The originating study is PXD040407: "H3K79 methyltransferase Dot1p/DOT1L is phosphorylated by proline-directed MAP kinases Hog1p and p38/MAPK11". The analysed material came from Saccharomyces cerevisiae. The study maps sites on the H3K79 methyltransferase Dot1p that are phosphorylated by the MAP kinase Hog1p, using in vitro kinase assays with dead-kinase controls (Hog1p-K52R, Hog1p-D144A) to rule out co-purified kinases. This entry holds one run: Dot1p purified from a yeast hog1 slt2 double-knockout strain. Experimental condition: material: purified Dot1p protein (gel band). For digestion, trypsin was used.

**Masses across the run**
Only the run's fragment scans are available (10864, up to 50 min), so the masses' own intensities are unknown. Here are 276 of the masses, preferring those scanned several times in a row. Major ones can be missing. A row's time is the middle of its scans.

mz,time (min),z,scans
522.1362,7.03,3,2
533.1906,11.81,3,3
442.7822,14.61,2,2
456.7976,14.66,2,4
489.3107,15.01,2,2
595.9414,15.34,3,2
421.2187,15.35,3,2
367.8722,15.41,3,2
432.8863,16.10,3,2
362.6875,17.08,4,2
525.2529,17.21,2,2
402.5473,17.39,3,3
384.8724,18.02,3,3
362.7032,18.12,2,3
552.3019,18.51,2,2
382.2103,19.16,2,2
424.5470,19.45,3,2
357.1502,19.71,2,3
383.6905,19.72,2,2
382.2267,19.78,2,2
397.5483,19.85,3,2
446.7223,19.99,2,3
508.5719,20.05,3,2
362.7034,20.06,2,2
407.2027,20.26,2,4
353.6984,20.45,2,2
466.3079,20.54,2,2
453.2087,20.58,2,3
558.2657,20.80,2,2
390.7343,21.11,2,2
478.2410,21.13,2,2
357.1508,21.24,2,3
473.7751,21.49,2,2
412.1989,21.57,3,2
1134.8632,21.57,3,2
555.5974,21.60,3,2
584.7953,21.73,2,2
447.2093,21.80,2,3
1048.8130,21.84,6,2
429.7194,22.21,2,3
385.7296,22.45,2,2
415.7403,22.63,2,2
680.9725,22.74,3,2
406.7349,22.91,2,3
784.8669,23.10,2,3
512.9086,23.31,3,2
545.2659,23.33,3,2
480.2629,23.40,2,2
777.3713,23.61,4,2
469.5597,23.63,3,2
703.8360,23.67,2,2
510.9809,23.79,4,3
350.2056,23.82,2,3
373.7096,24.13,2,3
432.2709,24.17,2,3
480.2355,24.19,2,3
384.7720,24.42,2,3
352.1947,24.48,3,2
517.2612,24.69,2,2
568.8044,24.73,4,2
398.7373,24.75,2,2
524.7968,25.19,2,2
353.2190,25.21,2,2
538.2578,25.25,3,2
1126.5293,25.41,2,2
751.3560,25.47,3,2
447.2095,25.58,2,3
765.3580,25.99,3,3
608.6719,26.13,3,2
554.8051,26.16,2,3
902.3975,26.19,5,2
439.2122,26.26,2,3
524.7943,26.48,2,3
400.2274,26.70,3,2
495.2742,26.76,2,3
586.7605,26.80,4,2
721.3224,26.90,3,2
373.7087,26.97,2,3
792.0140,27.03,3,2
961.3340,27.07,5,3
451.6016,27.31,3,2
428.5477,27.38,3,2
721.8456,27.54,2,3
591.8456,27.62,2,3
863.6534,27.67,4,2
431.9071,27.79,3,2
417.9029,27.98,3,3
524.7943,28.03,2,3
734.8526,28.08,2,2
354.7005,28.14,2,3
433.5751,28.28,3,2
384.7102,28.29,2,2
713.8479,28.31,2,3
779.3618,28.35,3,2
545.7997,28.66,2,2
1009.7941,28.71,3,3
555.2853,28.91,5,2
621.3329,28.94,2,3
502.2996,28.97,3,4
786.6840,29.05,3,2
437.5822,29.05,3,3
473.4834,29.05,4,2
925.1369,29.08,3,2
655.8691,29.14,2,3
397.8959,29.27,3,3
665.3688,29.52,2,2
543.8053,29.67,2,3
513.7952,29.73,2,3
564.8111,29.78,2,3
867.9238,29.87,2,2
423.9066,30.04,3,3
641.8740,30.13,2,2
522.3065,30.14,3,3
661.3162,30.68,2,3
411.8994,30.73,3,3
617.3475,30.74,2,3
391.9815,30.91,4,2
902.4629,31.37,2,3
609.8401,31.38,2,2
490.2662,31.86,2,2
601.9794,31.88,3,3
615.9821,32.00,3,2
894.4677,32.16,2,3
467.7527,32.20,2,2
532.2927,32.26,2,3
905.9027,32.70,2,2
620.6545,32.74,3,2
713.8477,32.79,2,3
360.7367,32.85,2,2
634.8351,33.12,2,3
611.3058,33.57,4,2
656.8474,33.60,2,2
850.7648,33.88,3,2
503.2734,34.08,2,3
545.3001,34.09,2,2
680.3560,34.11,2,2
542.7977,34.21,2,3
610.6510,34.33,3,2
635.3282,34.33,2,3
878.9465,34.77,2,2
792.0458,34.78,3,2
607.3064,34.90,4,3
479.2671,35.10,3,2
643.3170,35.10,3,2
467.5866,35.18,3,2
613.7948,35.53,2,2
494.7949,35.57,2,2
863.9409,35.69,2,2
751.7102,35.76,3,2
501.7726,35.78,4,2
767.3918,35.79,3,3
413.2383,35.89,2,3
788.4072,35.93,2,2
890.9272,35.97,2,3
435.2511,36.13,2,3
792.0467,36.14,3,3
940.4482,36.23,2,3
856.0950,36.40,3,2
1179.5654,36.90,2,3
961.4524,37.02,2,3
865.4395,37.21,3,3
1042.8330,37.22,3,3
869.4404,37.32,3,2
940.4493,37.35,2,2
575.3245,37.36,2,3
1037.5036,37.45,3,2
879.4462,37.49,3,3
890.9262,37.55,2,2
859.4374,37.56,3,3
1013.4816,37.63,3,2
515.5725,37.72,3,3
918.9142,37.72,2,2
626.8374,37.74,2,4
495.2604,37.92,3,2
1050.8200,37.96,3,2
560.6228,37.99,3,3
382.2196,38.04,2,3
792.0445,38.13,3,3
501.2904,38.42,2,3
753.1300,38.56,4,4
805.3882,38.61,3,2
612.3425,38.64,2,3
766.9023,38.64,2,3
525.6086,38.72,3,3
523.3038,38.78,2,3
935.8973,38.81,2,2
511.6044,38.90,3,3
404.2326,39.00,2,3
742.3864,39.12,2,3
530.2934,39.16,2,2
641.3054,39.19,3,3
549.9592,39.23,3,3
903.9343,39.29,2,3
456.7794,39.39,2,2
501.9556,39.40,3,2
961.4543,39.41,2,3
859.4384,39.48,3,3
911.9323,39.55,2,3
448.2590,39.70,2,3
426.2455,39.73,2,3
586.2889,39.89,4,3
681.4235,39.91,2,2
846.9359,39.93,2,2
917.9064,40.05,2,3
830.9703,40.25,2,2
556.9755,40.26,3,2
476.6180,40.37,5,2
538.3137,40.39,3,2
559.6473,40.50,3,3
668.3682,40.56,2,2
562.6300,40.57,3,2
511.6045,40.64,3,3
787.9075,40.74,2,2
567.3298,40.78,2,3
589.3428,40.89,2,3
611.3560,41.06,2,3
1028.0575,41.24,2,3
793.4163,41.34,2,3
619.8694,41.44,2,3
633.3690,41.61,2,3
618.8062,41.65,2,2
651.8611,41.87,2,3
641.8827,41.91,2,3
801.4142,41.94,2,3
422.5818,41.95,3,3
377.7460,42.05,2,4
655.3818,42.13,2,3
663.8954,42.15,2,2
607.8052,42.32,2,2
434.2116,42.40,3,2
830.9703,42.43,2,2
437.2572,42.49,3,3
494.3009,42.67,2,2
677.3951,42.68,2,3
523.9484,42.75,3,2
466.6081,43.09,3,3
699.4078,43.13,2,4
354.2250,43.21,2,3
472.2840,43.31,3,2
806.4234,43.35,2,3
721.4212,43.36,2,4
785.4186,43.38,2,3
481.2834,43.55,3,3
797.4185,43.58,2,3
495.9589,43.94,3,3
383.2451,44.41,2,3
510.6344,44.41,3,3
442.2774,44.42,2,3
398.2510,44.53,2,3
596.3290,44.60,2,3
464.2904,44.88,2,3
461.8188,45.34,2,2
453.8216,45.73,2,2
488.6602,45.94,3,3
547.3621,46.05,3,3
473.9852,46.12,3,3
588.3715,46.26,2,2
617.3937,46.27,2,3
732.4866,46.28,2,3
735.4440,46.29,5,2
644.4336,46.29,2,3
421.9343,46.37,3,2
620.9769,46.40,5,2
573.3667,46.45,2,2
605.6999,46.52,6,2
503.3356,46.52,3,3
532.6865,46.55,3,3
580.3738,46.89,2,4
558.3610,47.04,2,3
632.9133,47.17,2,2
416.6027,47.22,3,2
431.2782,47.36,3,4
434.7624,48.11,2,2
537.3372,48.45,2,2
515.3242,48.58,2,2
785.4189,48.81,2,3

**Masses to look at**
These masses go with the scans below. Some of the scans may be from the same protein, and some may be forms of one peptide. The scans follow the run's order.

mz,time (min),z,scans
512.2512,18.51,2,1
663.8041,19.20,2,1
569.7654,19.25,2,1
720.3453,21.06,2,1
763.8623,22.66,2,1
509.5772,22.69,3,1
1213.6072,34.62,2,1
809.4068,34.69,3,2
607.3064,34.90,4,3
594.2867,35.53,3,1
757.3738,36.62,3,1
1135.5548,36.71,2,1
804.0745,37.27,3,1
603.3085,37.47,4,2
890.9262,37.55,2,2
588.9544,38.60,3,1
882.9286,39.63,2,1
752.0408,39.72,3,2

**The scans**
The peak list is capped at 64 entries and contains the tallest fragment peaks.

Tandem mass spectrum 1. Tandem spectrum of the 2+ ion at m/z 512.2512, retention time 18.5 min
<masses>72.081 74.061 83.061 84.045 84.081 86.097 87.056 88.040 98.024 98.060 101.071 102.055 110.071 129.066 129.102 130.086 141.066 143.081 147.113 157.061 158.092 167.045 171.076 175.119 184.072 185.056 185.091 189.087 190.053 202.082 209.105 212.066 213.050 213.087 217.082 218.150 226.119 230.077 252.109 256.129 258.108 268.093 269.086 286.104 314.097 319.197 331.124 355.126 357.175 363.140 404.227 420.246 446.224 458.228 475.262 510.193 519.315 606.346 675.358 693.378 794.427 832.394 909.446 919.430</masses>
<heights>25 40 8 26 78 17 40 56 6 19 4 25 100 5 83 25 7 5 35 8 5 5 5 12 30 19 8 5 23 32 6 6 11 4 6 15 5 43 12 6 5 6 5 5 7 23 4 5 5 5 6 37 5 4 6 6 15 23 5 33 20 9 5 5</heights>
Proposed peptide: NDTSSVTTAK, probability 99%
Peak labels: 72.08 imm(V), 74.06 imm(T), 84.08 imm(K-NH3), 87.06 a1, 88.04 imm(D), 129.10 y1-H2O, 130.09 y1-NH3, 147.11 y1, 202.08 a2, 212.07 b2-H2O, 213.05 b2-NH3, 218.15 y2, 230.08 b2, 314.10 b3-NH3, 319.20 y3, 331.12 b3, 420.25 y4, 446.22 y9-H2O^2+, 519.32 y5, 606.35 y6, 693.38 y7, 794.43 y8, 909.45 y9

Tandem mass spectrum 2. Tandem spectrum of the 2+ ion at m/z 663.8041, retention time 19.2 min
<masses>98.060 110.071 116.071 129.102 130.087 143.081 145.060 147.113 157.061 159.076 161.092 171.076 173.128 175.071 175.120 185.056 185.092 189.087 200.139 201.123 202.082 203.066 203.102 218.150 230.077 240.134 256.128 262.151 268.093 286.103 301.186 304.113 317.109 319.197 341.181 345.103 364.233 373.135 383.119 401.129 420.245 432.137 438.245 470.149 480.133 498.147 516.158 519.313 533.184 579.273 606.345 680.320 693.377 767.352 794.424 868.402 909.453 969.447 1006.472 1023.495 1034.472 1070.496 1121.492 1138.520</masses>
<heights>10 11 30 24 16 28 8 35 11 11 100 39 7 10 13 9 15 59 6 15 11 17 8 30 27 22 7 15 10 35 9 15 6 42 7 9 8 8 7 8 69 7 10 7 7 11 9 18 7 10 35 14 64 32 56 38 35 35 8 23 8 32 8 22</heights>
Relative to scan 1, the neutral mass is about 303.11 Da heavier. The peaks in common include that scan's y2, y3, y4, y5, y6, y7, y8 and y9. Shifted by that mass: that scan's b2 to 533.18 (b5 here).
Proposed peptide: TSDNDTSSVTTAK, probability 99%
Peak labels: 129.10 y1-H2O, 130.09 y1-NH3, 147.11 y1, 157.06 SS-H2O internal, 161.09 a2, 171.08 b2-H2O, 175.07 SS internal, 185.06 SD-H2O internal, 185.09 TT-H2O internal, 189.09 b2, 200.14 y2-H2O, 201.12 y2-NH3, 202.08 DN-CO internal, 203.07 SD internal, 203.10 TT internal, 218.15 y2, 230.08 DN internal, 286.10 b3-H2O, 301.19 y3-H2O, 304.11 b3, 317.11 SDN internal, 319.20 y3, 345.10 DND internal, 401.13 b4-NH3, 420.25 y4, 432.14 SDND internal, 516.16 b5-NH3, 519.31 y5, 533.18 b5, 606.35 y6, 693.38 y7, 794.42 y8, 909.45 y9, 1006.47 y10-NH3, 1023.50 y10, 1121.49 y11-NH3, 1138.52 y11

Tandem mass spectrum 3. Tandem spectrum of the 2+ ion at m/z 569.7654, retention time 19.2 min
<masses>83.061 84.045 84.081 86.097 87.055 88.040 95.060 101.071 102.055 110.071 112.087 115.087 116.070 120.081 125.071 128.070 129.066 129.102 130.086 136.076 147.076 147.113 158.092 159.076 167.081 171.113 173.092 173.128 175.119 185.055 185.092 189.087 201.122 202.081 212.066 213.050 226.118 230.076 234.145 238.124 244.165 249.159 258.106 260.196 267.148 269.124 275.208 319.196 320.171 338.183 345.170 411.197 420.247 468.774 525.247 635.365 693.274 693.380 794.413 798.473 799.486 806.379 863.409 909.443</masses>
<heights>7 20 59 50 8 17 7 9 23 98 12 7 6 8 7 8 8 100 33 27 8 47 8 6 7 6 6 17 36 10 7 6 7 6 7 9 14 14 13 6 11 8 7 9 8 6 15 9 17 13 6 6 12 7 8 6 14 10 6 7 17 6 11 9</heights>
Against scan 1, the neutral mass is about 115.03 Da heavier. Shared peaks include scan 1's y1, y3, y4, y7, y8 and y9.
Proposed peptide: DNDTSSVTTAK, probability 99%
Peak labels: 84.08 imm(K-NH3), 87.06 imm(N), 88.04 a1, 129.10 y1-H2O, 130.09 y1-NH3, 147.11 y1, 201.12 y2-NH3, 202.08 a2, 212.07 b2-H2O, 213.05 b2-NH3, 230.08 b2, 319.20 y3, 338.18 y7-H2O^2+, 420.25 y4, 693.38 y7, 794.41 y8, 909.44 y9

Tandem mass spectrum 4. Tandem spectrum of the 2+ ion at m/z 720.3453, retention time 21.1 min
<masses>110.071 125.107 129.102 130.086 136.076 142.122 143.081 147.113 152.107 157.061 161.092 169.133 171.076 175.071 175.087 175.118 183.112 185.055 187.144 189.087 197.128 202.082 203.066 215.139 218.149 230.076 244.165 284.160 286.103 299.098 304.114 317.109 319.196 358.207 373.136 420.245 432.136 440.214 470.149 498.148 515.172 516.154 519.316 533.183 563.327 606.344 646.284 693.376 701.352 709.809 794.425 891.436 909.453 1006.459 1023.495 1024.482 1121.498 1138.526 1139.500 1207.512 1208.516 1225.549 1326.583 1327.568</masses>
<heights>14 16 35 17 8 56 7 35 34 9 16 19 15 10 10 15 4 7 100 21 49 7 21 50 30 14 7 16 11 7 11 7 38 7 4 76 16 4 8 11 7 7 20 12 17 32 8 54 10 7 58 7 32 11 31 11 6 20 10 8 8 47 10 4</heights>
Compared with scan 2, this peptide measures about 113.08 Da heavier. Recurring here: scan 2's y4, y5, y6, y7, y8, y9, y10 and y11.
Proposed peptide: LTSDNDTSSVTTAK, probability 99%
Peak labels: 129.10 y1-H2O, 130.09 y1-NH3, 147.11 y1, 157.06 SS-H2O internal, 161.09 TS-CO internal, 171.08 TS-H2O internal, 175.07 SS internal, 185.06 SD-H2O internal, 187.14 a2, 189.09 TS internal, 197.13 b2-H2O, 202.08 DN-CO internal, 203.07 SD internal, 215.14 b2, 218.15 y2, 230.08 DN internal, 284.16 b3-H2O, 286.10 TSD-H2O internal, 299.10 SDN-H2O internal, 304.11 TSD internal, 317.11 SDN internal, 319.20 y3, 420.25 y4, 432.14 SDND internal, 519.32 y5, 606.34 y6, 693.38 y7, 794.43 y8, 891.44 y9-H2O, 909.45 y9, 1006.46 y10-NH3, 1023.50 y10, 1121.50 b11, 1138.53 y11, 1208.52 y12-NH3, 1225.55 y12

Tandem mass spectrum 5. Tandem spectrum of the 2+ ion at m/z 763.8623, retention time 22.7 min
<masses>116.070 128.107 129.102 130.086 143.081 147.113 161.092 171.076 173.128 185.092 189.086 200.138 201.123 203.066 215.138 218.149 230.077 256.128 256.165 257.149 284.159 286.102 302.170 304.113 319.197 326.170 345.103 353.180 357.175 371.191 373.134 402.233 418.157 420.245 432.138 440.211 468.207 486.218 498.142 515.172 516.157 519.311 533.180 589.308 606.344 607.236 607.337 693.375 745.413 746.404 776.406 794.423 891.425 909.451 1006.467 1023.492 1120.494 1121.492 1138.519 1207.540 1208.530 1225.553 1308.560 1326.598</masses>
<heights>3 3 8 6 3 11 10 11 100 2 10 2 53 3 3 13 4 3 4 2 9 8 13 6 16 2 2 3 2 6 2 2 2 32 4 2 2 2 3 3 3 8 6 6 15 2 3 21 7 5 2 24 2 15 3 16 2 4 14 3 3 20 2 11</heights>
Against scan 4, the neutral mass is about 87.03 Da heavier. Shared peaks include scan 4's y5, y6, y7, y8, y9, y10, y11 and y12. Shifted by that mass: that scan's b2 to 302.17 (b3 here), b11 to 1208.53 (b12 here).
Proposed peptide: SLTSDNDTSSVTTAK, probability 99%
Peak labels: 129.10 y1-H2O, 130.09 y1-NH3, 147.11 y1, 161.09 TS-CO internal, 171.08 TS-H2O internal, 173.13 a2, 189.09 TS internal, 200.14 y2-H2O, 201.12 b2, 203.07 SD internal, 215.14 LT internal, 218.15 y2, 230.08 DN internal, 284.16 b3-H2O, 286.10 TSD-H2O internal, 302.17 b3, 304.11 TSD internal, 319.20 y3, 345.10 DND internal, 371.19 b4-H2O, 402.23 y4-H2O, 418.16 TSDN internal, 420.25 y4, 432.14 SDND internal, 486.22 b5-H2O, 519.31 y5, 606.34 y6, 693.38 y7, 776.41 y8-H2O, 794.42 y8, 909.45 y9, 1006.47 y10-NH3, 1023.49 y10, 1121.49 y11-NH3, 1138.52 y11, 1207.54 y12-H2O, 1208.53 b12, 1225.55 y12, 1326.60 y13

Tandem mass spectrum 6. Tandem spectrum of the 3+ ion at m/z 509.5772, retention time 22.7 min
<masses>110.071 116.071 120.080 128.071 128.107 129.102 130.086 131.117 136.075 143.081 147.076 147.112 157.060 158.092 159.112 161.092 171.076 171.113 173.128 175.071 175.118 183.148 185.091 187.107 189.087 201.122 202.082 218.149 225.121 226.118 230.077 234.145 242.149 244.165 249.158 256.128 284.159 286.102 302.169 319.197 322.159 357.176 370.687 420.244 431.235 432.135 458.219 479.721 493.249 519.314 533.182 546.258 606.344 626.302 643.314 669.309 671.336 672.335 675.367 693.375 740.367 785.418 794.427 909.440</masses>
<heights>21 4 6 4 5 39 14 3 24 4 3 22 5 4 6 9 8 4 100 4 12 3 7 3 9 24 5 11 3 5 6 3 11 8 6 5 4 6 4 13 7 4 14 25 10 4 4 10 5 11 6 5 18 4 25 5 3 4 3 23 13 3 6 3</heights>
Same neutral mass as scan 5, at another charge and at about the same time. Recurring here: scan 5's y1, y2, y3, y4, y5, y6, y7 and y8.
Proposed peptide: SLTSDNDTSSVTTAK, probability 99%
Peak labels: 129.10 y1-H2O, 130.09 y1-NH3, 147.08 SS-CO internal, 147.11 y1, 157.06 SS-H2O internal, 159.11 SV-CO internal, 161.09 TS-CO internal, 171.08 TS-H2O internal, 173.13 a2, 175.07 SS internal, 187.11 SV internal, 189.09 TS internal, 201.12 b2, 202.08 DN-CO internal, 218.15 y2, 230.08 DN internal, 284.16 b3-H2O, 302.17 b3, 319.20 y3, 420.24 y4, 432.14 SDND internal, 519.31 y5, 606.34 y6, 675.37 y7-H2O, 693.38 y7, 794.43 y8

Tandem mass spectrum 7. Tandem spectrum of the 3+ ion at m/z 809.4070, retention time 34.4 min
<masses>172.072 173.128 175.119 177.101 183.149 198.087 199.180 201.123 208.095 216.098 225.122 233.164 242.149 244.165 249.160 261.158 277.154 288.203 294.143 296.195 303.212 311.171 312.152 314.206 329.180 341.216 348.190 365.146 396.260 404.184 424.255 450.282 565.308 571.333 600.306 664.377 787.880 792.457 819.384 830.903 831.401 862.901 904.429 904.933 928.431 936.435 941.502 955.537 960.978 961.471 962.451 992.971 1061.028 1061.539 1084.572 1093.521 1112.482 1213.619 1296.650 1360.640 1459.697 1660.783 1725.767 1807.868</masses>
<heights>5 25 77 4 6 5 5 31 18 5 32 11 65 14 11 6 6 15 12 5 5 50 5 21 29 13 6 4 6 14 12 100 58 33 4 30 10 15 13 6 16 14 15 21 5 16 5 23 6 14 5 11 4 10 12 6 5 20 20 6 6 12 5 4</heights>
Proposed peptide: LQSILFSNYM[+15.9949]EEYKVDFKR, probability 99%
Peak labels: 173.13 SI-CO internal, 175.12 y1, 198.09 QS-H2O internal, 201.12 SI internal, 216.10 QS internal, 225.12 b2-NH3, 233.16 LF-CO internal, 242.15 b2, 261.16 LF internal, 296.20 SIL-H2O internal, 303.21 y2, 311.17 b3-H2O, 312.15 b3-NH3, 314.21 SIL internal, 329.18 b3, 348.19 LFS internal, 365.15 SNY internal, 424.26 b4-H2O, 450.28 y3, 565.31 y4, 664.38 y5, 819.38 y12^2+, 830.90 y13-CH4SO^2+, 862.90 y13^2+, 904.43 y14-CH4SO^2+, 904.93 y14-CH4SO^2+ isotope, 936.44 y14^2+, 955.54 y7, 960.98 y15-CH4SO^2+, 992.97 y15^2+, 1084.57 y8, 1213.62 y9, 1296.65 y10-CH4SO, 1660.78 y13-CH4SO, 1807.87 y14-CH4SO

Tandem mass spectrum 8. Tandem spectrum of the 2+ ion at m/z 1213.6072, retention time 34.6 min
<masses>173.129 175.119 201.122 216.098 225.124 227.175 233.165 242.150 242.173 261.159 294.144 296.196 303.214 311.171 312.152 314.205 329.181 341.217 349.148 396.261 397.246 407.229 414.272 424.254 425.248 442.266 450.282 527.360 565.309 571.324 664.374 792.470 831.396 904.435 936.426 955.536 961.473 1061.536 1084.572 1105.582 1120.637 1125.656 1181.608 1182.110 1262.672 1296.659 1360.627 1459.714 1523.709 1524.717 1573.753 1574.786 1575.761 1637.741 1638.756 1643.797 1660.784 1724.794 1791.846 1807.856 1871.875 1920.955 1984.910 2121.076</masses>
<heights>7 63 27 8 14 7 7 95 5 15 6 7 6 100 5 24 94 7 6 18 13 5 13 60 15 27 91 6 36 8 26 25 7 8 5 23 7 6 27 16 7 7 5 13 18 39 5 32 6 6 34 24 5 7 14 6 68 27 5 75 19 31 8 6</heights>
Same neutral mass as scan 7, at another charge and at about the same time. The peaks in common include scan 7's y1, y2, y3, y4, y5, y7, y8 and y14^2+.
Proposed peptide: LQSILFSNYM[+15.9949]EEYKVDFKR, probability 99%
Peak labels: 173.13 SI-CO internal, 175.12 y1, 201.12 SI internal, 216.10 QS internal, 225.12 b2-NH3, 227.18 IL internal, 233.17 LF-CO internal, 242.15 b2, 261.16 LF internal, 296.20 SIL-H2O internal, 303.21 y2, 311.17 b3-H2O, 312.15 b3-NH3, 314.21 SIL internal, 329.18 b3, 349.15 FSN internal, 414.27 a4, 424.25 b4-H2O, 442.27 b4, 450.28 y3, 565.31 y4, 664.37 y5, 792.47 y6, 904.44 y14-CH4SO^2+, 936.43 y14^2+, 955.54 y7, 1084.57 y8, 1181.61 precursor-CH4SO^2+, 1182.11 precursor-CH4SO^2+ isotope, 1296.66 y10-CH4SO, 1459.71 y11-CH4SO, 1523.71 y11, 1524.72 y11 isotope, 1573.75 y12-CH4SO, 1660.78 y13-CH4SO, 1724.79 y13, 1807.86 y14-CH4SO, 1871.88 y14, 1920.96 y15-CH4SO

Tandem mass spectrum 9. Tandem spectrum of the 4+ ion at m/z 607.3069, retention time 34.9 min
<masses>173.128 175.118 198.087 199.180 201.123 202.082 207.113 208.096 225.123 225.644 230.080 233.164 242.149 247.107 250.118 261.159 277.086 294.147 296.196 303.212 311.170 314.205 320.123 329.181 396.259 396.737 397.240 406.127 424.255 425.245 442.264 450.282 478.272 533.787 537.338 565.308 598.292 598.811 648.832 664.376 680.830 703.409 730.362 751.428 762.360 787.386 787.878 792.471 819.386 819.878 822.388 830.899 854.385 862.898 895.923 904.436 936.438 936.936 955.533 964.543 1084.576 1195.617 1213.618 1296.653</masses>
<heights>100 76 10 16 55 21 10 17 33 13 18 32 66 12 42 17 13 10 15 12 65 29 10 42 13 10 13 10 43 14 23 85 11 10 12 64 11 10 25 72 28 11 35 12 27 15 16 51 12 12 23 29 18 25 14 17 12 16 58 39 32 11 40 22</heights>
The same neutral mass as scan 7, in a different charge state and at about the same time. The peaks in common include scan 7's y4, y5, y7, y8, y9, y12^2+, y13^2+ and y14^2+.
Proposed peptide: LQSILFSNYM[+15.9949]EEYKVDFKR, probability 99%
Peak labels: 173.13 SI-CO internal, 175.12 y1, 201.12 SI internal, 202.08 SN internal, 225.12 b2-NH3, 225.64 y3^2+, 233.16 LF-CO internal, 242.15 b2, 261.16 LF internal, 277.09 M[+15.9949]E internal, 296.20 SIL-H2O internal, 303.21 y2, 311.17 b3-H2O, 314.21 SIL internal, 329.18 b3, 396.74 y6^2+, 406.13 M[+15.9949]EE internal, 424.26 b4-H2O, 442.26 b4, 450.28 y3, 478.27 y7^2+, 533.79 y8-H2O^2+, 537.34 b5-H2O, 565.31 y4, 648.83 y10-CH4SO^2+, 664.38 y5, 680.83 y10^2+, 730.36 y11-CH4SO^2+, 762.36 y11^2+, 787.39 y12-CH4SO^2+, 792.47 y6, 819.39 y12^2+, 830.90 y13-CH4SO^2+, 854.39 y13-NH3^2+, 862.90 y13^2+, 904.44 y14-CH4SO^2+, 936.44 y14^2+, 936.94 y14^2+ isotope, 955.53 y7, 1084.58 y8, 1195.62 y9-H2O, 1213.62 y9, 1296.65 y10-CH4SO

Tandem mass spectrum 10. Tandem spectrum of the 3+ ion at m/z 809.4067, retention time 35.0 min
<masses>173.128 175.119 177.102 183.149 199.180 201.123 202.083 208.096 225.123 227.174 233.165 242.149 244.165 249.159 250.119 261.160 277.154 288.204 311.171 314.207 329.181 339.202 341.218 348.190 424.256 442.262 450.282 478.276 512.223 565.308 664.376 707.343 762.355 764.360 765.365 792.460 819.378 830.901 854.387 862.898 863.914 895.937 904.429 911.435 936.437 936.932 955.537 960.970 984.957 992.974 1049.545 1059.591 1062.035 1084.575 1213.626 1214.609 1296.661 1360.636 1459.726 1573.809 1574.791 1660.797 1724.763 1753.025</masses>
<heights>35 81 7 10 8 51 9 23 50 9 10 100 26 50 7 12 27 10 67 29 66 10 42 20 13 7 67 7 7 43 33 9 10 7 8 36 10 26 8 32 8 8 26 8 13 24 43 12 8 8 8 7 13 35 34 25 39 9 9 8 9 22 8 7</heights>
The same neutral mass as scan 9, at another charge and at about the same time. Shared peaks include that scan's y7, y7^2+, y8, y9, y11^2+, y12^2+, y13^2+ and y14^2+.
Proposed peptide: LQSILFSNYM[+15.9949]EEYKVDFKR, probability 99%
Peak labels: 173.13 SI-CO internal, 175.12 y1, 199.18 IL-CO internal, 201.12 SI internal, 202.08 SN internal, 225.12 b2-NH3, 227.17 IL internal, 233.17 LF-CO internal, 242.15 b2, 261.16 LF internal, 311.17 b3-H2O, 314.21 SIL internal, 329.18 b3, 348.19 LFS internal, 424.26 b4-H2O, 442.26 b4, 450.28 y3, 478.28 y7^2+, 565.31 y4, 664.38 y5, 762.36 y11^2+, 792.46 y6, 819.38 y12^2+, 830.90 y13-CH4SO^2+, 854.39 y13-NH3^2+, 862.90 y13^2+, 904.43 y14-CH4SO^2+, 936.44 y14^2+, 936.93 y14^2+ isotope, 955.54 y7, 960.97 y15-CH4SO^2+, 992.97 y15^2+, 1049.55 b9-NH3, 1084.58 y8, 1213.63 y9, 1296.66 y10-CH4SO, 1360.64 y10, 1459.73 y11-CH4SO, 1660.80 y13-CH4SO, 1724.76 y13

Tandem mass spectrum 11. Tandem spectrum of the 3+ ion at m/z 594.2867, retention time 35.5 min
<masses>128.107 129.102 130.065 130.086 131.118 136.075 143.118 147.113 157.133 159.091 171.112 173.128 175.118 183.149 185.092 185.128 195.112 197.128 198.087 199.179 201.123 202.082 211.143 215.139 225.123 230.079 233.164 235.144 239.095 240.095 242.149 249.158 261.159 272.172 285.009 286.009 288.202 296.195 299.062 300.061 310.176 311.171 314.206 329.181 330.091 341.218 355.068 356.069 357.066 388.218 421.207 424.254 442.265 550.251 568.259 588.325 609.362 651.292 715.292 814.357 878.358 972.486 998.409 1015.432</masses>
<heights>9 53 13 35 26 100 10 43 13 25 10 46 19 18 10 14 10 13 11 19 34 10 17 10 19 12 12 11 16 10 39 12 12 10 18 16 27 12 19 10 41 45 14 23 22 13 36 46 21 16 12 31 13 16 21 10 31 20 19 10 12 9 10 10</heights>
Against scan 10, the neutral mass is about 645.36 Da lighter. Recurring here: that scan's b2, b3 and b4. Moved by the same mass: that scan's y7 to 310.18 (y2 here), y9 to 568.26 (y4 here), y10 to 715.29 (y5 here).
Proposed peptide: LQSILFSNYM[+15.9949]EEYK, probability 99%
Peak labels: 129.10 y1-H2O, 130.09 y1-NH3, 136.08 imm(Y), 147.11 y1, 225.12 b2-NH3, 242.15 b2, 296.20 SIL-H2O internal, 310.18 y2, 311.17 b3-H2O, 314.21 SIL internal, 329.18 b3, 421.21 y3-H2O, 424.25 b4-H2O, 442.27 b4, 550.25 y4-H2O, 568.26 y4, 651.29 y5-CH4SO, 715.29 y5, 814.36 y6-CH4SO, 878.36 y6, 1015.43 y8-CH4SO

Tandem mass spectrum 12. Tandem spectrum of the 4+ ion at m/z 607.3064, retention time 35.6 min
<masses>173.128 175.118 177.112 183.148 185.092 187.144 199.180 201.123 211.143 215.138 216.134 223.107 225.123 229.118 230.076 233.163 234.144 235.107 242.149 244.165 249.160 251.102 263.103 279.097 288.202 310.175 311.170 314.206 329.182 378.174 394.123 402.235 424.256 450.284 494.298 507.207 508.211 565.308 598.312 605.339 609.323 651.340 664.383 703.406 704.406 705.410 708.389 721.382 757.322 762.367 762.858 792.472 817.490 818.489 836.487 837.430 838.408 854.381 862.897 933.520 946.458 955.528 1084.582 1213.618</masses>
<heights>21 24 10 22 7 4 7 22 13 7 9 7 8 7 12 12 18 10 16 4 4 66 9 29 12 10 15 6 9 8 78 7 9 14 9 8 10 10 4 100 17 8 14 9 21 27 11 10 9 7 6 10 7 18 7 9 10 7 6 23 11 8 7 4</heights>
Same neutral mass as scan 10, in a different charge state. Recurring here: that scan's y4, y5, y6, y7, y8, y9, y11^2+ and y13^2+.
Proposed peptide: LQSILFSNYM[+15.9949]EEYKVDFKR, probability 99%
Peak labels: 175.12 y1, 225.12 b2-NH3, 242.15 b2, 311.17 b3-H2O, 329.18 b3, 424.26 b4-H2O, 450.28 y3, 565.31 y4, 598.31 y9-H2O^2+, 664.38 y5, 762.37 y11^2+, 792.47 y6, 854.38 y13-NH3^2+, 862.90 y13^2+, 955.53 y7, 1084.58 y8, 1213.62 y9
Apparently also in the isolation window: DYDLVPIYGR, 2+, precursor 605.81. Ions: 279.10 b2, 394.12 b3, 507.21 b4, 605.34 y5, 704.41 y6, 817.49 y7

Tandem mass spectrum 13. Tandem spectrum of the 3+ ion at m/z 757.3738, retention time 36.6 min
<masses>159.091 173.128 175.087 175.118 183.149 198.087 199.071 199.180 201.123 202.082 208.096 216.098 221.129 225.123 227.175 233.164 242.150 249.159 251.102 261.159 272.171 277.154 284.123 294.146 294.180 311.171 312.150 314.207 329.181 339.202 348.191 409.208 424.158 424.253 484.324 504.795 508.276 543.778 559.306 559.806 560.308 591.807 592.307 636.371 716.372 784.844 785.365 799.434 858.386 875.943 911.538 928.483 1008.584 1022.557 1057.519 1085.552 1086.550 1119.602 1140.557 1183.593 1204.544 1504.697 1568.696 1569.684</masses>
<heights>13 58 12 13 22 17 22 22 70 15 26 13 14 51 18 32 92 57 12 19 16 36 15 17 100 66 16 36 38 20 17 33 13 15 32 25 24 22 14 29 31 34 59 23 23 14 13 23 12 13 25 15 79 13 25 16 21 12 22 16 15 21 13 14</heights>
Relative to scan 12, the neutral mass is about 156.10 Da lighter. Recurring here: scan 12's b2 and b3. Shifted by that mass: that scan's y3 to 294.18 (y2 here), y4 to 409.21 (y3 here), y5 to 508.28 (y4 here), y6 to 636.37 (y5 here), y7 to 799.43 (y6 here).
Proposed peptide: LQSILFSNYM[+15.9949]EEYKVDFK, probability 99%
Peak labels: 225.12 b2-NH3, 242.15 b2, 277.15 y2-NH3, 294.18 y2, 311.17 b3-H2O, 314.21 SIL internal, 329.18 b3, 348.19 LFS internal, 409.21 y3, 424.25 b4-H2O, 508.28 y4, 636.37 y5, 784.84 y12^2+, 799.43 y6, 858.39 y13^2+, 928.48 y7, 1057.52 y8, 1140.56 y9-CH4SO, 1204.54 y9, 1504.70 y12-CH4SO, 1568.70 y12

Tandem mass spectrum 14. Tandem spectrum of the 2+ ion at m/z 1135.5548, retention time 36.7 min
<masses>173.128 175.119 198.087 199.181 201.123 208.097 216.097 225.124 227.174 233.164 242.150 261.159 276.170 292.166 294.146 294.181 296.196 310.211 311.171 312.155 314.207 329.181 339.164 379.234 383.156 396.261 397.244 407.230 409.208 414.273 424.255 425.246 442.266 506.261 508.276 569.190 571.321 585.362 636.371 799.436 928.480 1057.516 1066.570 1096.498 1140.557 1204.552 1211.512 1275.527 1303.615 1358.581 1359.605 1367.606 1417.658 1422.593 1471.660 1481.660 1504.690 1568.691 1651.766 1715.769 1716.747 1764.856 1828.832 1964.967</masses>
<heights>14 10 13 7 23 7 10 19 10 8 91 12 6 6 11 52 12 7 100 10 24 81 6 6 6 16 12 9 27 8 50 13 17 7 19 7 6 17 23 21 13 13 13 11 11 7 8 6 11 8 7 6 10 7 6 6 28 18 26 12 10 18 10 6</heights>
Same neutral mass as scan 13, at another charge and at about the same time. Shared peaks include scan 13's y3, y4, y5, y6, y7, y8, y9 and y12.
Proposed peptide: LQSILFSNYM[+15.9949]EEYKVDFK, probability 99%
Peak labels: 173.13 SI-CO internal, 198.09 QS-H2O internal, 199.18 IL-CO internal, 201.12 SI internal, 216.10 QS internal, 225.12 b2-NH3, 227.17 IL internal, 233.16 LF-CO internal, 242.15 b2, 261.16 LF internal, 276.17 y2-H2O, 292.17 YK internal, 294.18 y2, 296.20 SIL-H2O internal, 311.17 b3-H2O, 312.16 b3-NH3, 314.21 SIL internal, 329.18 b3, 409.21 y3, 414.27 a4, 424.26 b4-H2O, 425.25 b4-NH3, 442.27 b4, 506.26 YKVD internal, 508.28 y4, 569.19 YM[+15.9949]EE internal, 636.37 y5, 799.44 y6, 928.48 y7, 1057.52 y8, 1066.57 b9, 1140.56 y9-CH4SO, 1204.55 y9, 1303.62 y10-CH4SO, 1367.61 y10, 1417.66 y11-CH4SO, 1471.66 b12, 1481.66 y11, 1504.69 y12-CH4SO, 1568.69 y12, 1651.77 y13-CH4SO, 1715.77 y13, 1764.86 y14-CH4SO, 1828.83 y14, 1964.97 y16-CH4SO

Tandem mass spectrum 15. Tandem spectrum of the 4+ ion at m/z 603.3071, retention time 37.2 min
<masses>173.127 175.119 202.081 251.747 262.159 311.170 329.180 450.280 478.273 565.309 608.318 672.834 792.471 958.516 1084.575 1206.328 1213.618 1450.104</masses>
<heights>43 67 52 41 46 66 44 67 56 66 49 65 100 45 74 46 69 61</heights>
Compared with scan 12, the neutral mass is about 16.00 Da lighter. Recurring here: scan 12's b3, y1, y3, y4, y6, y8 and y9.
Proposed peptide: LQSILFSNYMEEYKVDFKR, probability 99%
Peak labels: 175.12 y1, 202.08 SN internal, 311.17 b3-H2O, 329.18 b3, 450.28 y3, 478.27 y7^2+, 565.31 y4, 672.83 y10^2+, 792.47 y6, 1084.58 y8, 1213.62 y9

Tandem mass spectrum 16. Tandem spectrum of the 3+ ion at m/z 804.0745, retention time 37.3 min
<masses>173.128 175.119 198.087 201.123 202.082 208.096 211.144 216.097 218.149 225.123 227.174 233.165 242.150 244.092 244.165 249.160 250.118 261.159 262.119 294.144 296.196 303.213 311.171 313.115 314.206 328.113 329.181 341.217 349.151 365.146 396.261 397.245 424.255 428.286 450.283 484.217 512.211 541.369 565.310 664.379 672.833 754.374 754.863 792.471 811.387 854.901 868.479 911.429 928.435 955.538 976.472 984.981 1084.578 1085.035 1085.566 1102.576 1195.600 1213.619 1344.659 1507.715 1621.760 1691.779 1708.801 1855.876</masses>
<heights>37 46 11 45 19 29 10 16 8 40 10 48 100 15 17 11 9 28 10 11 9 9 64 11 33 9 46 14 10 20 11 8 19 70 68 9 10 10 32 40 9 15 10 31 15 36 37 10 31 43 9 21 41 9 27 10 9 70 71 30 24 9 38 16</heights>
The same neutral mass as scan 15, in a different charge state and at about the same time. The peaks in common include scan 15's b3, y1, y3, y4, y6, y8, y9 and y10^2+.
Proposed peptide: LQSILFSNYMEEYKVDFKR, probability 99%
Peak labels: 173.13 SI-CO internal, 175.12 y1, 198.09 QS-H2O internal, 201.12 SI internal, 202.08 SN internal, 216.10 QS internal, 225.12 b2-NH3, 227.17 IL internal, 233.17 LF-CO internal, 242.15 b2, 261.16 LF internal, 296.20 SIL-H2O internal, 303.21 y2, 311.17 b3-H2O, 314.21 SIL internal, 329.18 b3, 349.15 FSN internal, 365.15 SNY internal, 424.26 b4-H2O, 450.28 y3, 512.21 FSNY internal, 565.31 y4, 664.38 y5, 672.83 y10^2+, 792.47 y6, 811.39 y12^2+, 854.90 y13^2+, 928.44 y14^2+, 955.54 y7, 976.47 y15-NH3^2+, 984.98 y15^2+, 1084.58 y8, 1085.04 y17^2+, 1195.60 y9-H2O, 1213.62 y9, 1344.66 y10, 1507.72 y11, 1621.76 y12, 1691.78 y13-NH3, 1708.80 y13, 1855.88 y14

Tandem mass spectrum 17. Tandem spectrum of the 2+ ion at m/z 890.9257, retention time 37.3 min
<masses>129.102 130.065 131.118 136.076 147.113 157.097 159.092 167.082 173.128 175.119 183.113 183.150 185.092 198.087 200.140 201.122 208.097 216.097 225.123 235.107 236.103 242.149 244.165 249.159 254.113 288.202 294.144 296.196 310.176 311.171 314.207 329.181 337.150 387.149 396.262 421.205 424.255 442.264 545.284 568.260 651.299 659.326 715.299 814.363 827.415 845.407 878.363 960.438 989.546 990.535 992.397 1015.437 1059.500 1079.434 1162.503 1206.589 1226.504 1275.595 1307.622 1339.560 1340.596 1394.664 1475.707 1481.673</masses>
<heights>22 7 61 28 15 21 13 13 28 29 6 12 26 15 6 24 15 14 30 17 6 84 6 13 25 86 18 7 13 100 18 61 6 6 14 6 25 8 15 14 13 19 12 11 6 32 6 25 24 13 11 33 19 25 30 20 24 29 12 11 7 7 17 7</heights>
The same neutral mass as scan 11, at another charge, but 2 min later. Shared peaks include that scan's b2, b3, b4, y1, y2, y4, y5 and y6.
Proposed peptide: LQSILFSNYM[+15.9949]EEYK, probability 99%
Peak labels: 129.10 y1-H2O, 136.08 imm(Y), 147.11 y1, 225.12 b2-NH3, 242.15 b2, 296.20 SIL-H2O internal, 310.18 y2, 311.17 b3-H2O, 314.21 SIL internal, 329.18 b3, 421.21 y3-H2O, 424.26 b4-H2O, 442.26 b4, 568.26 y4, 651.30 y5-CH4SO, 715.30 y5, 814.36 y6-CH4SO, 878.36 y6, 992.40 y7, 1015.44 y8-CH4SO, 1079.43 y8, 1162.50 y9-CH4SO, 1226.50 y9, 1275.60 y10-CH4SO, 1475.71 y12-CH4SO

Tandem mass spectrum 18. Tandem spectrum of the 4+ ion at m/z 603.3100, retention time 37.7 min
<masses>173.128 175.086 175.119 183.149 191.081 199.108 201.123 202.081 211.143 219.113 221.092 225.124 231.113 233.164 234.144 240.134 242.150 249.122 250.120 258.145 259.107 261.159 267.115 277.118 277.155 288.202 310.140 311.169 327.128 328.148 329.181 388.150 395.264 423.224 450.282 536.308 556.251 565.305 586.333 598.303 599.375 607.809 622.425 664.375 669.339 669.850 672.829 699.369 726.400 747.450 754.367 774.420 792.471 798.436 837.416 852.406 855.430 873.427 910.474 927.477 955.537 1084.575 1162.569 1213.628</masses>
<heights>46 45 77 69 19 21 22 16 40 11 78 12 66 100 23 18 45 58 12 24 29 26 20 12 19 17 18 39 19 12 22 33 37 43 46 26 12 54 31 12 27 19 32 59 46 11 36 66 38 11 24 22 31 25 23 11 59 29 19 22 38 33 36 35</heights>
The same neutral mass as scan 16, in a different charge state and at about the same time. The peaks in common include scan 16's y3, y4, y5, y6, y7, y8, y9 and y10^2+.
Proposed peptide: LQSILFSNYMEEYKVDFKR, probability 99%
Peak labels: 175.12 y1, 225.12 b2-NH3, 242.15 b2, 311.17 b3-H2O, 329.18 b3, 450.28 y3, 565.31 y4, 598.30 y9-H2O^2+, 664.38 y5, 672.83 y10^2+, 754.37 y11^2+, 792.47 y6, 955.54 y7, 1084.58 y8, 1213.63 y9

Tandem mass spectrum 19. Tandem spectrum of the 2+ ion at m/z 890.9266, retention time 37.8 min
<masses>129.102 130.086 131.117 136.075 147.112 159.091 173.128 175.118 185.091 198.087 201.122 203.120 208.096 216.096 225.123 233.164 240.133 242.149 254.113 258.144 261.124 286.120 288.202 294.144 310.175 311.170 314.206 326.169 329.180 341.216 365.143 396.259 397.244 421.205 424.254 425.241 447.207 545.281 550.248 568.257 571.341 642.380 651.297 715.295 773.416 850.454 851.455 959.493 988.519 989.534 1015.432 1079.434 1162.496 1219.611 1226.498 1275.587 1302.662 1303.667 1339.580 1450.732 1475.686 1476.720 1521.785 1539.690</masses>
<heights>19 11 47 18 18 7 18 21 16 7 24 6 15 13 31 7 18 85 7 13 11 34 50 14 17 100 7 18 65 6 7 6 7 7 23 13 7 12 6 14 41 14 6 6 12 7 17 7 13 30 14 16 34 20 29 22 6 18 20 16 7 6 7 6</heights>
The same neutral mass as scan 11, in a different charge state, but 2 min later. The peaks in common include that scan's b2, b3, y1, y2, y4 and y5.
Proposed peptide: LQSILFSNYM[+15.9949]EEYK, probability 99%
Peak labels: 129.10 y1-H2O, 130.09 y1-NH3, 136.08 imm(Y), 147.11 y1, 173.13 SI-CO internal, 198.09 QS-H2O internal, 201.12 SI internal, 216.10 QS internal, 225.12 b2-NH3, 242.15 b2, 310.18 y2, 311.17 b3-H2O, 314.21 SIL internal, 329.18 b3, 365.14 SNY internal, 421.21 y3-H2O, 424.25 b4-H2O, 425.24 b4-NH3, 550.25 y4-H2O, 568.26 y4, 651.30 y5-CH4SO, 715.30 y5, 1015.43 y8-CH4SO, 1079.43 y8, 1162.50 y9-CH4SO, 1226.50 y9, 1275.59 y10-CH4SO, 1339.58 y10, 1539.69 y12

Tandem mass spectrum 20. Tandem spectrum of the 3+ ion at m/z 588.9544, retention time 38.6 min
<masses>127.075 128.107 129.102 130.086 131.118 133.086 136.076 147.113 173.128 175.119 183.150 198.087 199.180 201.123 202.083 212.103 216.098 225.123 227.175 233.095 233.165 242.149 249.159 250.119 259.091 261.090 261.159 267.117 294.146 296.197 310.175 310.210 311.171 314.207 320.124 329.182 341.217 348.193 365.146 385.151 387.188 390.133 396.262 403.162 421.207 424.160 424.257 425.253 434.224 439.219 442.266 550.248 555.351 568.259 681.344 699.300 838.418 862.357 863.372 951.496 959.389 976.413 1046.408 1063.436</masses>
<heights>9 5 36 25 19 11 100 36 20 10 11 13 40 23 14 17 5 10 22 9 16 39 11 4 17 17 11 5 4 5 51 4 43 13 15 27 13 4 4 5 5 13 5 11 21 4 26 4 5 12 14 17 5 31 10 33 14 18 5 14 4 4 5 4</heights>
Relative to scan 17, the neutral mass is about 16.00 Da lighter. Shared peaks include scan 17's b2, b3, b4, y1, y2 and y4. Moved by the same mass: that scan's y5 to 699.30, y6 to 862.36, y7 to 976.41, y8 to 1063.44.
Proposed peptide: LQSILFSNYMEEYK, probability 99%
Peak labels: 129.10 y1-H2O, 130.09 y1-NH3, 136.08 imm(Y), 147.11 y1, 173.13 SI-CO internal, 198.09 QS-H2O internal, 199.18 IL-CO internal, 201.12 SI internal, 202.08 SN internal, 216.10 QS internal, 225.12 b2-NH3, 227.18 IL internal, 233.10 ME-CO internal, 233.17 LF-CO internal, 242.15 b2, 259.09 EE internal, 261.09 ME internal, 261.16 LF internal, 296.20 SIL-H2O internal, 310.18 y2, 311.17 b3-H2O, 314.21 SIL internal, 329.18 b3, 348.19 LFS internal, 365.15 SNY internal, 390.13 MEE internal, 421.21 y3-H2O, 424.26 b4-H2O, 439.22 y3, 442.27 b4, 550.25 y4-H2O, 555.35 b5, 568.26 y4, 699.30 y5, 862.36 y6, 959.39 y7-NH3, 976.41 y7, 1046.41 y8-NH3, 1063.44 y8

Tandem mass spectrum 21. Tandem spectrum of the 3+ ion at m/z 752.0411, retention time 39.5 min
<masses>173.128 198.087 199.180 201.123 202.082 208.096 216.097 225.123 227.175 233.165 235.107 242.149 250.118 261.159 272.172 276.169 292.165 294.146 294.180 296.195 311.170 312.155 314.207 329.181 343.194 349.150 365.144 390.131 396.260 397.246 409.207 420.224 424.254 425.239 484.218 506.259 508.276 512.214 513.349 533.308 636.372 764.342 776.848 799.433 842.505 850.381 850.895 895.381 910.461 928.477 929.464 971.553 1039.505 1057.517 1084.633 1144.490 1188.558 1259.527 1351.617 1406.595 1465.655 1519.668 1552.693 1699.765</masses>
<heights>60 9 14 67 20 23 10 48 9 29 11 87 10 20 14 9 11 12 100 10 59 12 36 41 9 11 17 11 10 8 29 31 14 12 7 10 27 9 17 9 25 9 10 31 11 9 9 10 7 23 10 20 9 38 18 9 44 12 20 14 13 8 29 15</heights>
Compared with scan 14, the neutral mass is about 15.99 Da lighter. Shared peaks include scan 14's b3, y2, y3, y4, y5, y6, y7 and y8. Shifted by that mass: scan 14's y9 to 1188.56, y10 to 1351.62, y11 to 1465.66, y12 to 1552.69, y13 to 1699.77.
Proposed peptide: LQSILFSNYMEEYKVDFK, probability 99%
Peak labels: 173.13 SI-CO internal, 198.09 QS-H2O internal, 199.18 IL-CO internal, 201.12 SI internal, 202.08 SN internal, 216.10 QS internal, 225.12 b2-NH3, 227.18 IL internal, 233.17 LF-CO internal, 235.11 FS internal, 242.15 b2, 261.16 LF internal, 276.17 y2-H2O, 292.17 YK internal, 294.18 y2, 296.20 SIL-H2O internal, 311.17 b3-H2O, 312.16 b3-NH3, 314.21 SIL internal, 329.18 b3, 343.19 KVD internal, 349.15 FSN internal, 365.14 SNY internal, 390.13 MEE internal, 409.21 y3, 424.25 b4-H2O, 425.24 b4-NH3, 506.26 YKVD internal, 508.28 y4, 512.21 FSNY internal, 636.37 y5, 776.85 y12^2+, 799.43 y6, 850.38 y13^2+, 910.46 y7-H2O, 928.48 y7, 1039.51 y8-H2O, 1057.52 y8, 1188.56 y9, 1351.62 y10, 1465.66 y11, 1552.69 y12, 1699.77 y13

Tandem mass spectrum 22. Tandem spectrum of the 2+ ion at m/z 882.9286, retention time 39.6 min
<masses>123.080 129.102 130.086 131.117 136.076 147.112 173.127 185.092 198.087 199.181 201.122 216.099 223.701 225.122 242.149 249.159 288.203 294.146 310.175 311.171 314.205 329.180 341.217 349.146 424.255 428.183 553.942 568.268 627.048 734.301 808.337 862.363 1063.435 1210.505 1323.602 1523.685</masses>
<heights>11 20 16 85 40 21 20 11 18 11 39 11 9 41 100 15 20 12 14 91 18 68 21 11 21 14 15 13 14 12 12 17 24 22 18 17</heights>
Same neutral mass as scan 20, at another charge. Recurring here: that scan's b2, b3, y1, y2, y6 and y8.
Proposed peptide: LQSILFSNYMEEYK, probability 99%
Peak labels: 129.10 y1-H2O, 130.09 y1-NH3, 136.08 imm(Y), 147.11 y1, 173.13 SI-CO internal, 198.09 QS-H2O internal, 201.12 SI internal, 216.10 QS internal, 225.12 b2-NH3, 242.15 b2, 310.18 y2, 311.17 b3-H2O, 314.21 SIL internal, 329.18 b3, 424.26 b4-H2O, 862.36 y6, 1063.44 y8, 1210.51 y9, 1323.60 y10

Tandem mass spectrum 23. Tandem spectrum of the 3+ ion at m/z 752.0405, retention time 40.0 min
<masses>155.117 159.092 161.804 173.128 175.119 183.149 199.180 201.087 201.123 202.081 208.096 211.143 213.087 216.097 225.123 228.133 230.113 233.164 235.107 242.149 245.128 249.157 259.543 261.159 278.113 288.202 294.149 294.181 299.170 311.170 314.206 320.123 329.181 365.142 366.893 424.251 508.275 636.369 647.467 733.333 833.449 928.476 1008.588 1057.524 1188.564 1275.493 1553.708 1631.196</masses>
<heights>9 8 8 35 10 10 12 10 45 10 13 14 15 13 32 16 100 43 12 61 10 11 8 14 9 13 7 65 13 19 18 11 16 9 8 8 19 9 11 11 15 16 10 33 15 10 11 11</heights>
Same precursor as scan 21. Recurring here: scan 21's b2, b3, y2, y4, y5, y7, y8 and y9.
Proposed peptide: LQSILFSNYMEEYKVDFK, probability 99%
Peak labels: 225.12 b2-NH3, 242.15 b2, 294.18 y2, 311.17 b3-H2O, 314.21 SIL internal, 329.18 b3, 365.14 SNY internal, 424.25 b4-H2O, 508.28 y4, 636.37 y5, 733.33 y11^2+, 928.48 y7, 1057.52 y8, 1188.56 y9

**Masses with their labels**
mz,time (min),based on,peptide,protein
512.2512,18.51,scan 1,NDTSSVTTAK,DOT1
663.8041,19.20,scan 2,TSDNDTSSVTTAK,DOT1
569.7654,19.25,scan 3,DNDTSSVTTAK,DOT1
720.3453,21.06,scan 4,LTSDNDTSSVTTAK,DOT1
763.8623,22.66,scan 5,SLTSDNDTSSVTTAK,DOT1
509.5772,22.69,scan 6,SLTSDNDTSSVTTAK,DOT1
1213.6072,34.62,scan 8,LQSILFSNYM[+15.9949]EEYKVDFKR,DOT1
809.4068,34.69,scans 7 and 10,LQSILFSNYM[+15.9949]EEYKVDFKR,DOT1
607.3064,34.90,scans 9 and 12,LQSILFSNYM[+15.9949]EEYKVDFKR,DOT1
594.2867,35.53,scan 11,LQSILFSNYM[+15.9949]EEYK,DOT1
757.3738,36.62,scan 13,LQSILFSNYM[+15.9949]EEYKVDFK,DOT1
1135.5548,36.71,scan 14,LQSILFSNYM[+15.9949]EEYKVDFK,DOT1
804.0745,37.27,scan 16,LQSILFSNYMEEYKVDFKR,DOT1
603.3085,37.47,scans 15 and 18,LQSILFSNYMEEYKVDFKR,DOT1
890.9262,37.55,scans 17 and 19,LQSILFSNYM[+15.9949]EEYK,DOT1
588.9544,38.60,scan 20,LQSILFSNYMEEYK,DOT1
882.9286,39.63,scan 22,LQSILFSNYMEEYK,DOT1
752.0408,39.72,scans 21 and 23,LQSILFSNYMEEYKVDFK,DOT1

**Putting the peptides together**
- Scans 1, 2, 3, 4, 5, 6, 7, 8, 9, 10, 11, 12, 13, 14, 15, 16, 17, 18, 19, 20, 21, 22 and 23: 8 peptides of Histone-lysine N-methyltransferase, H3 lysine-79 specific (DOT1, Q04089). These scans cover residues 224-257 of its 582 residues.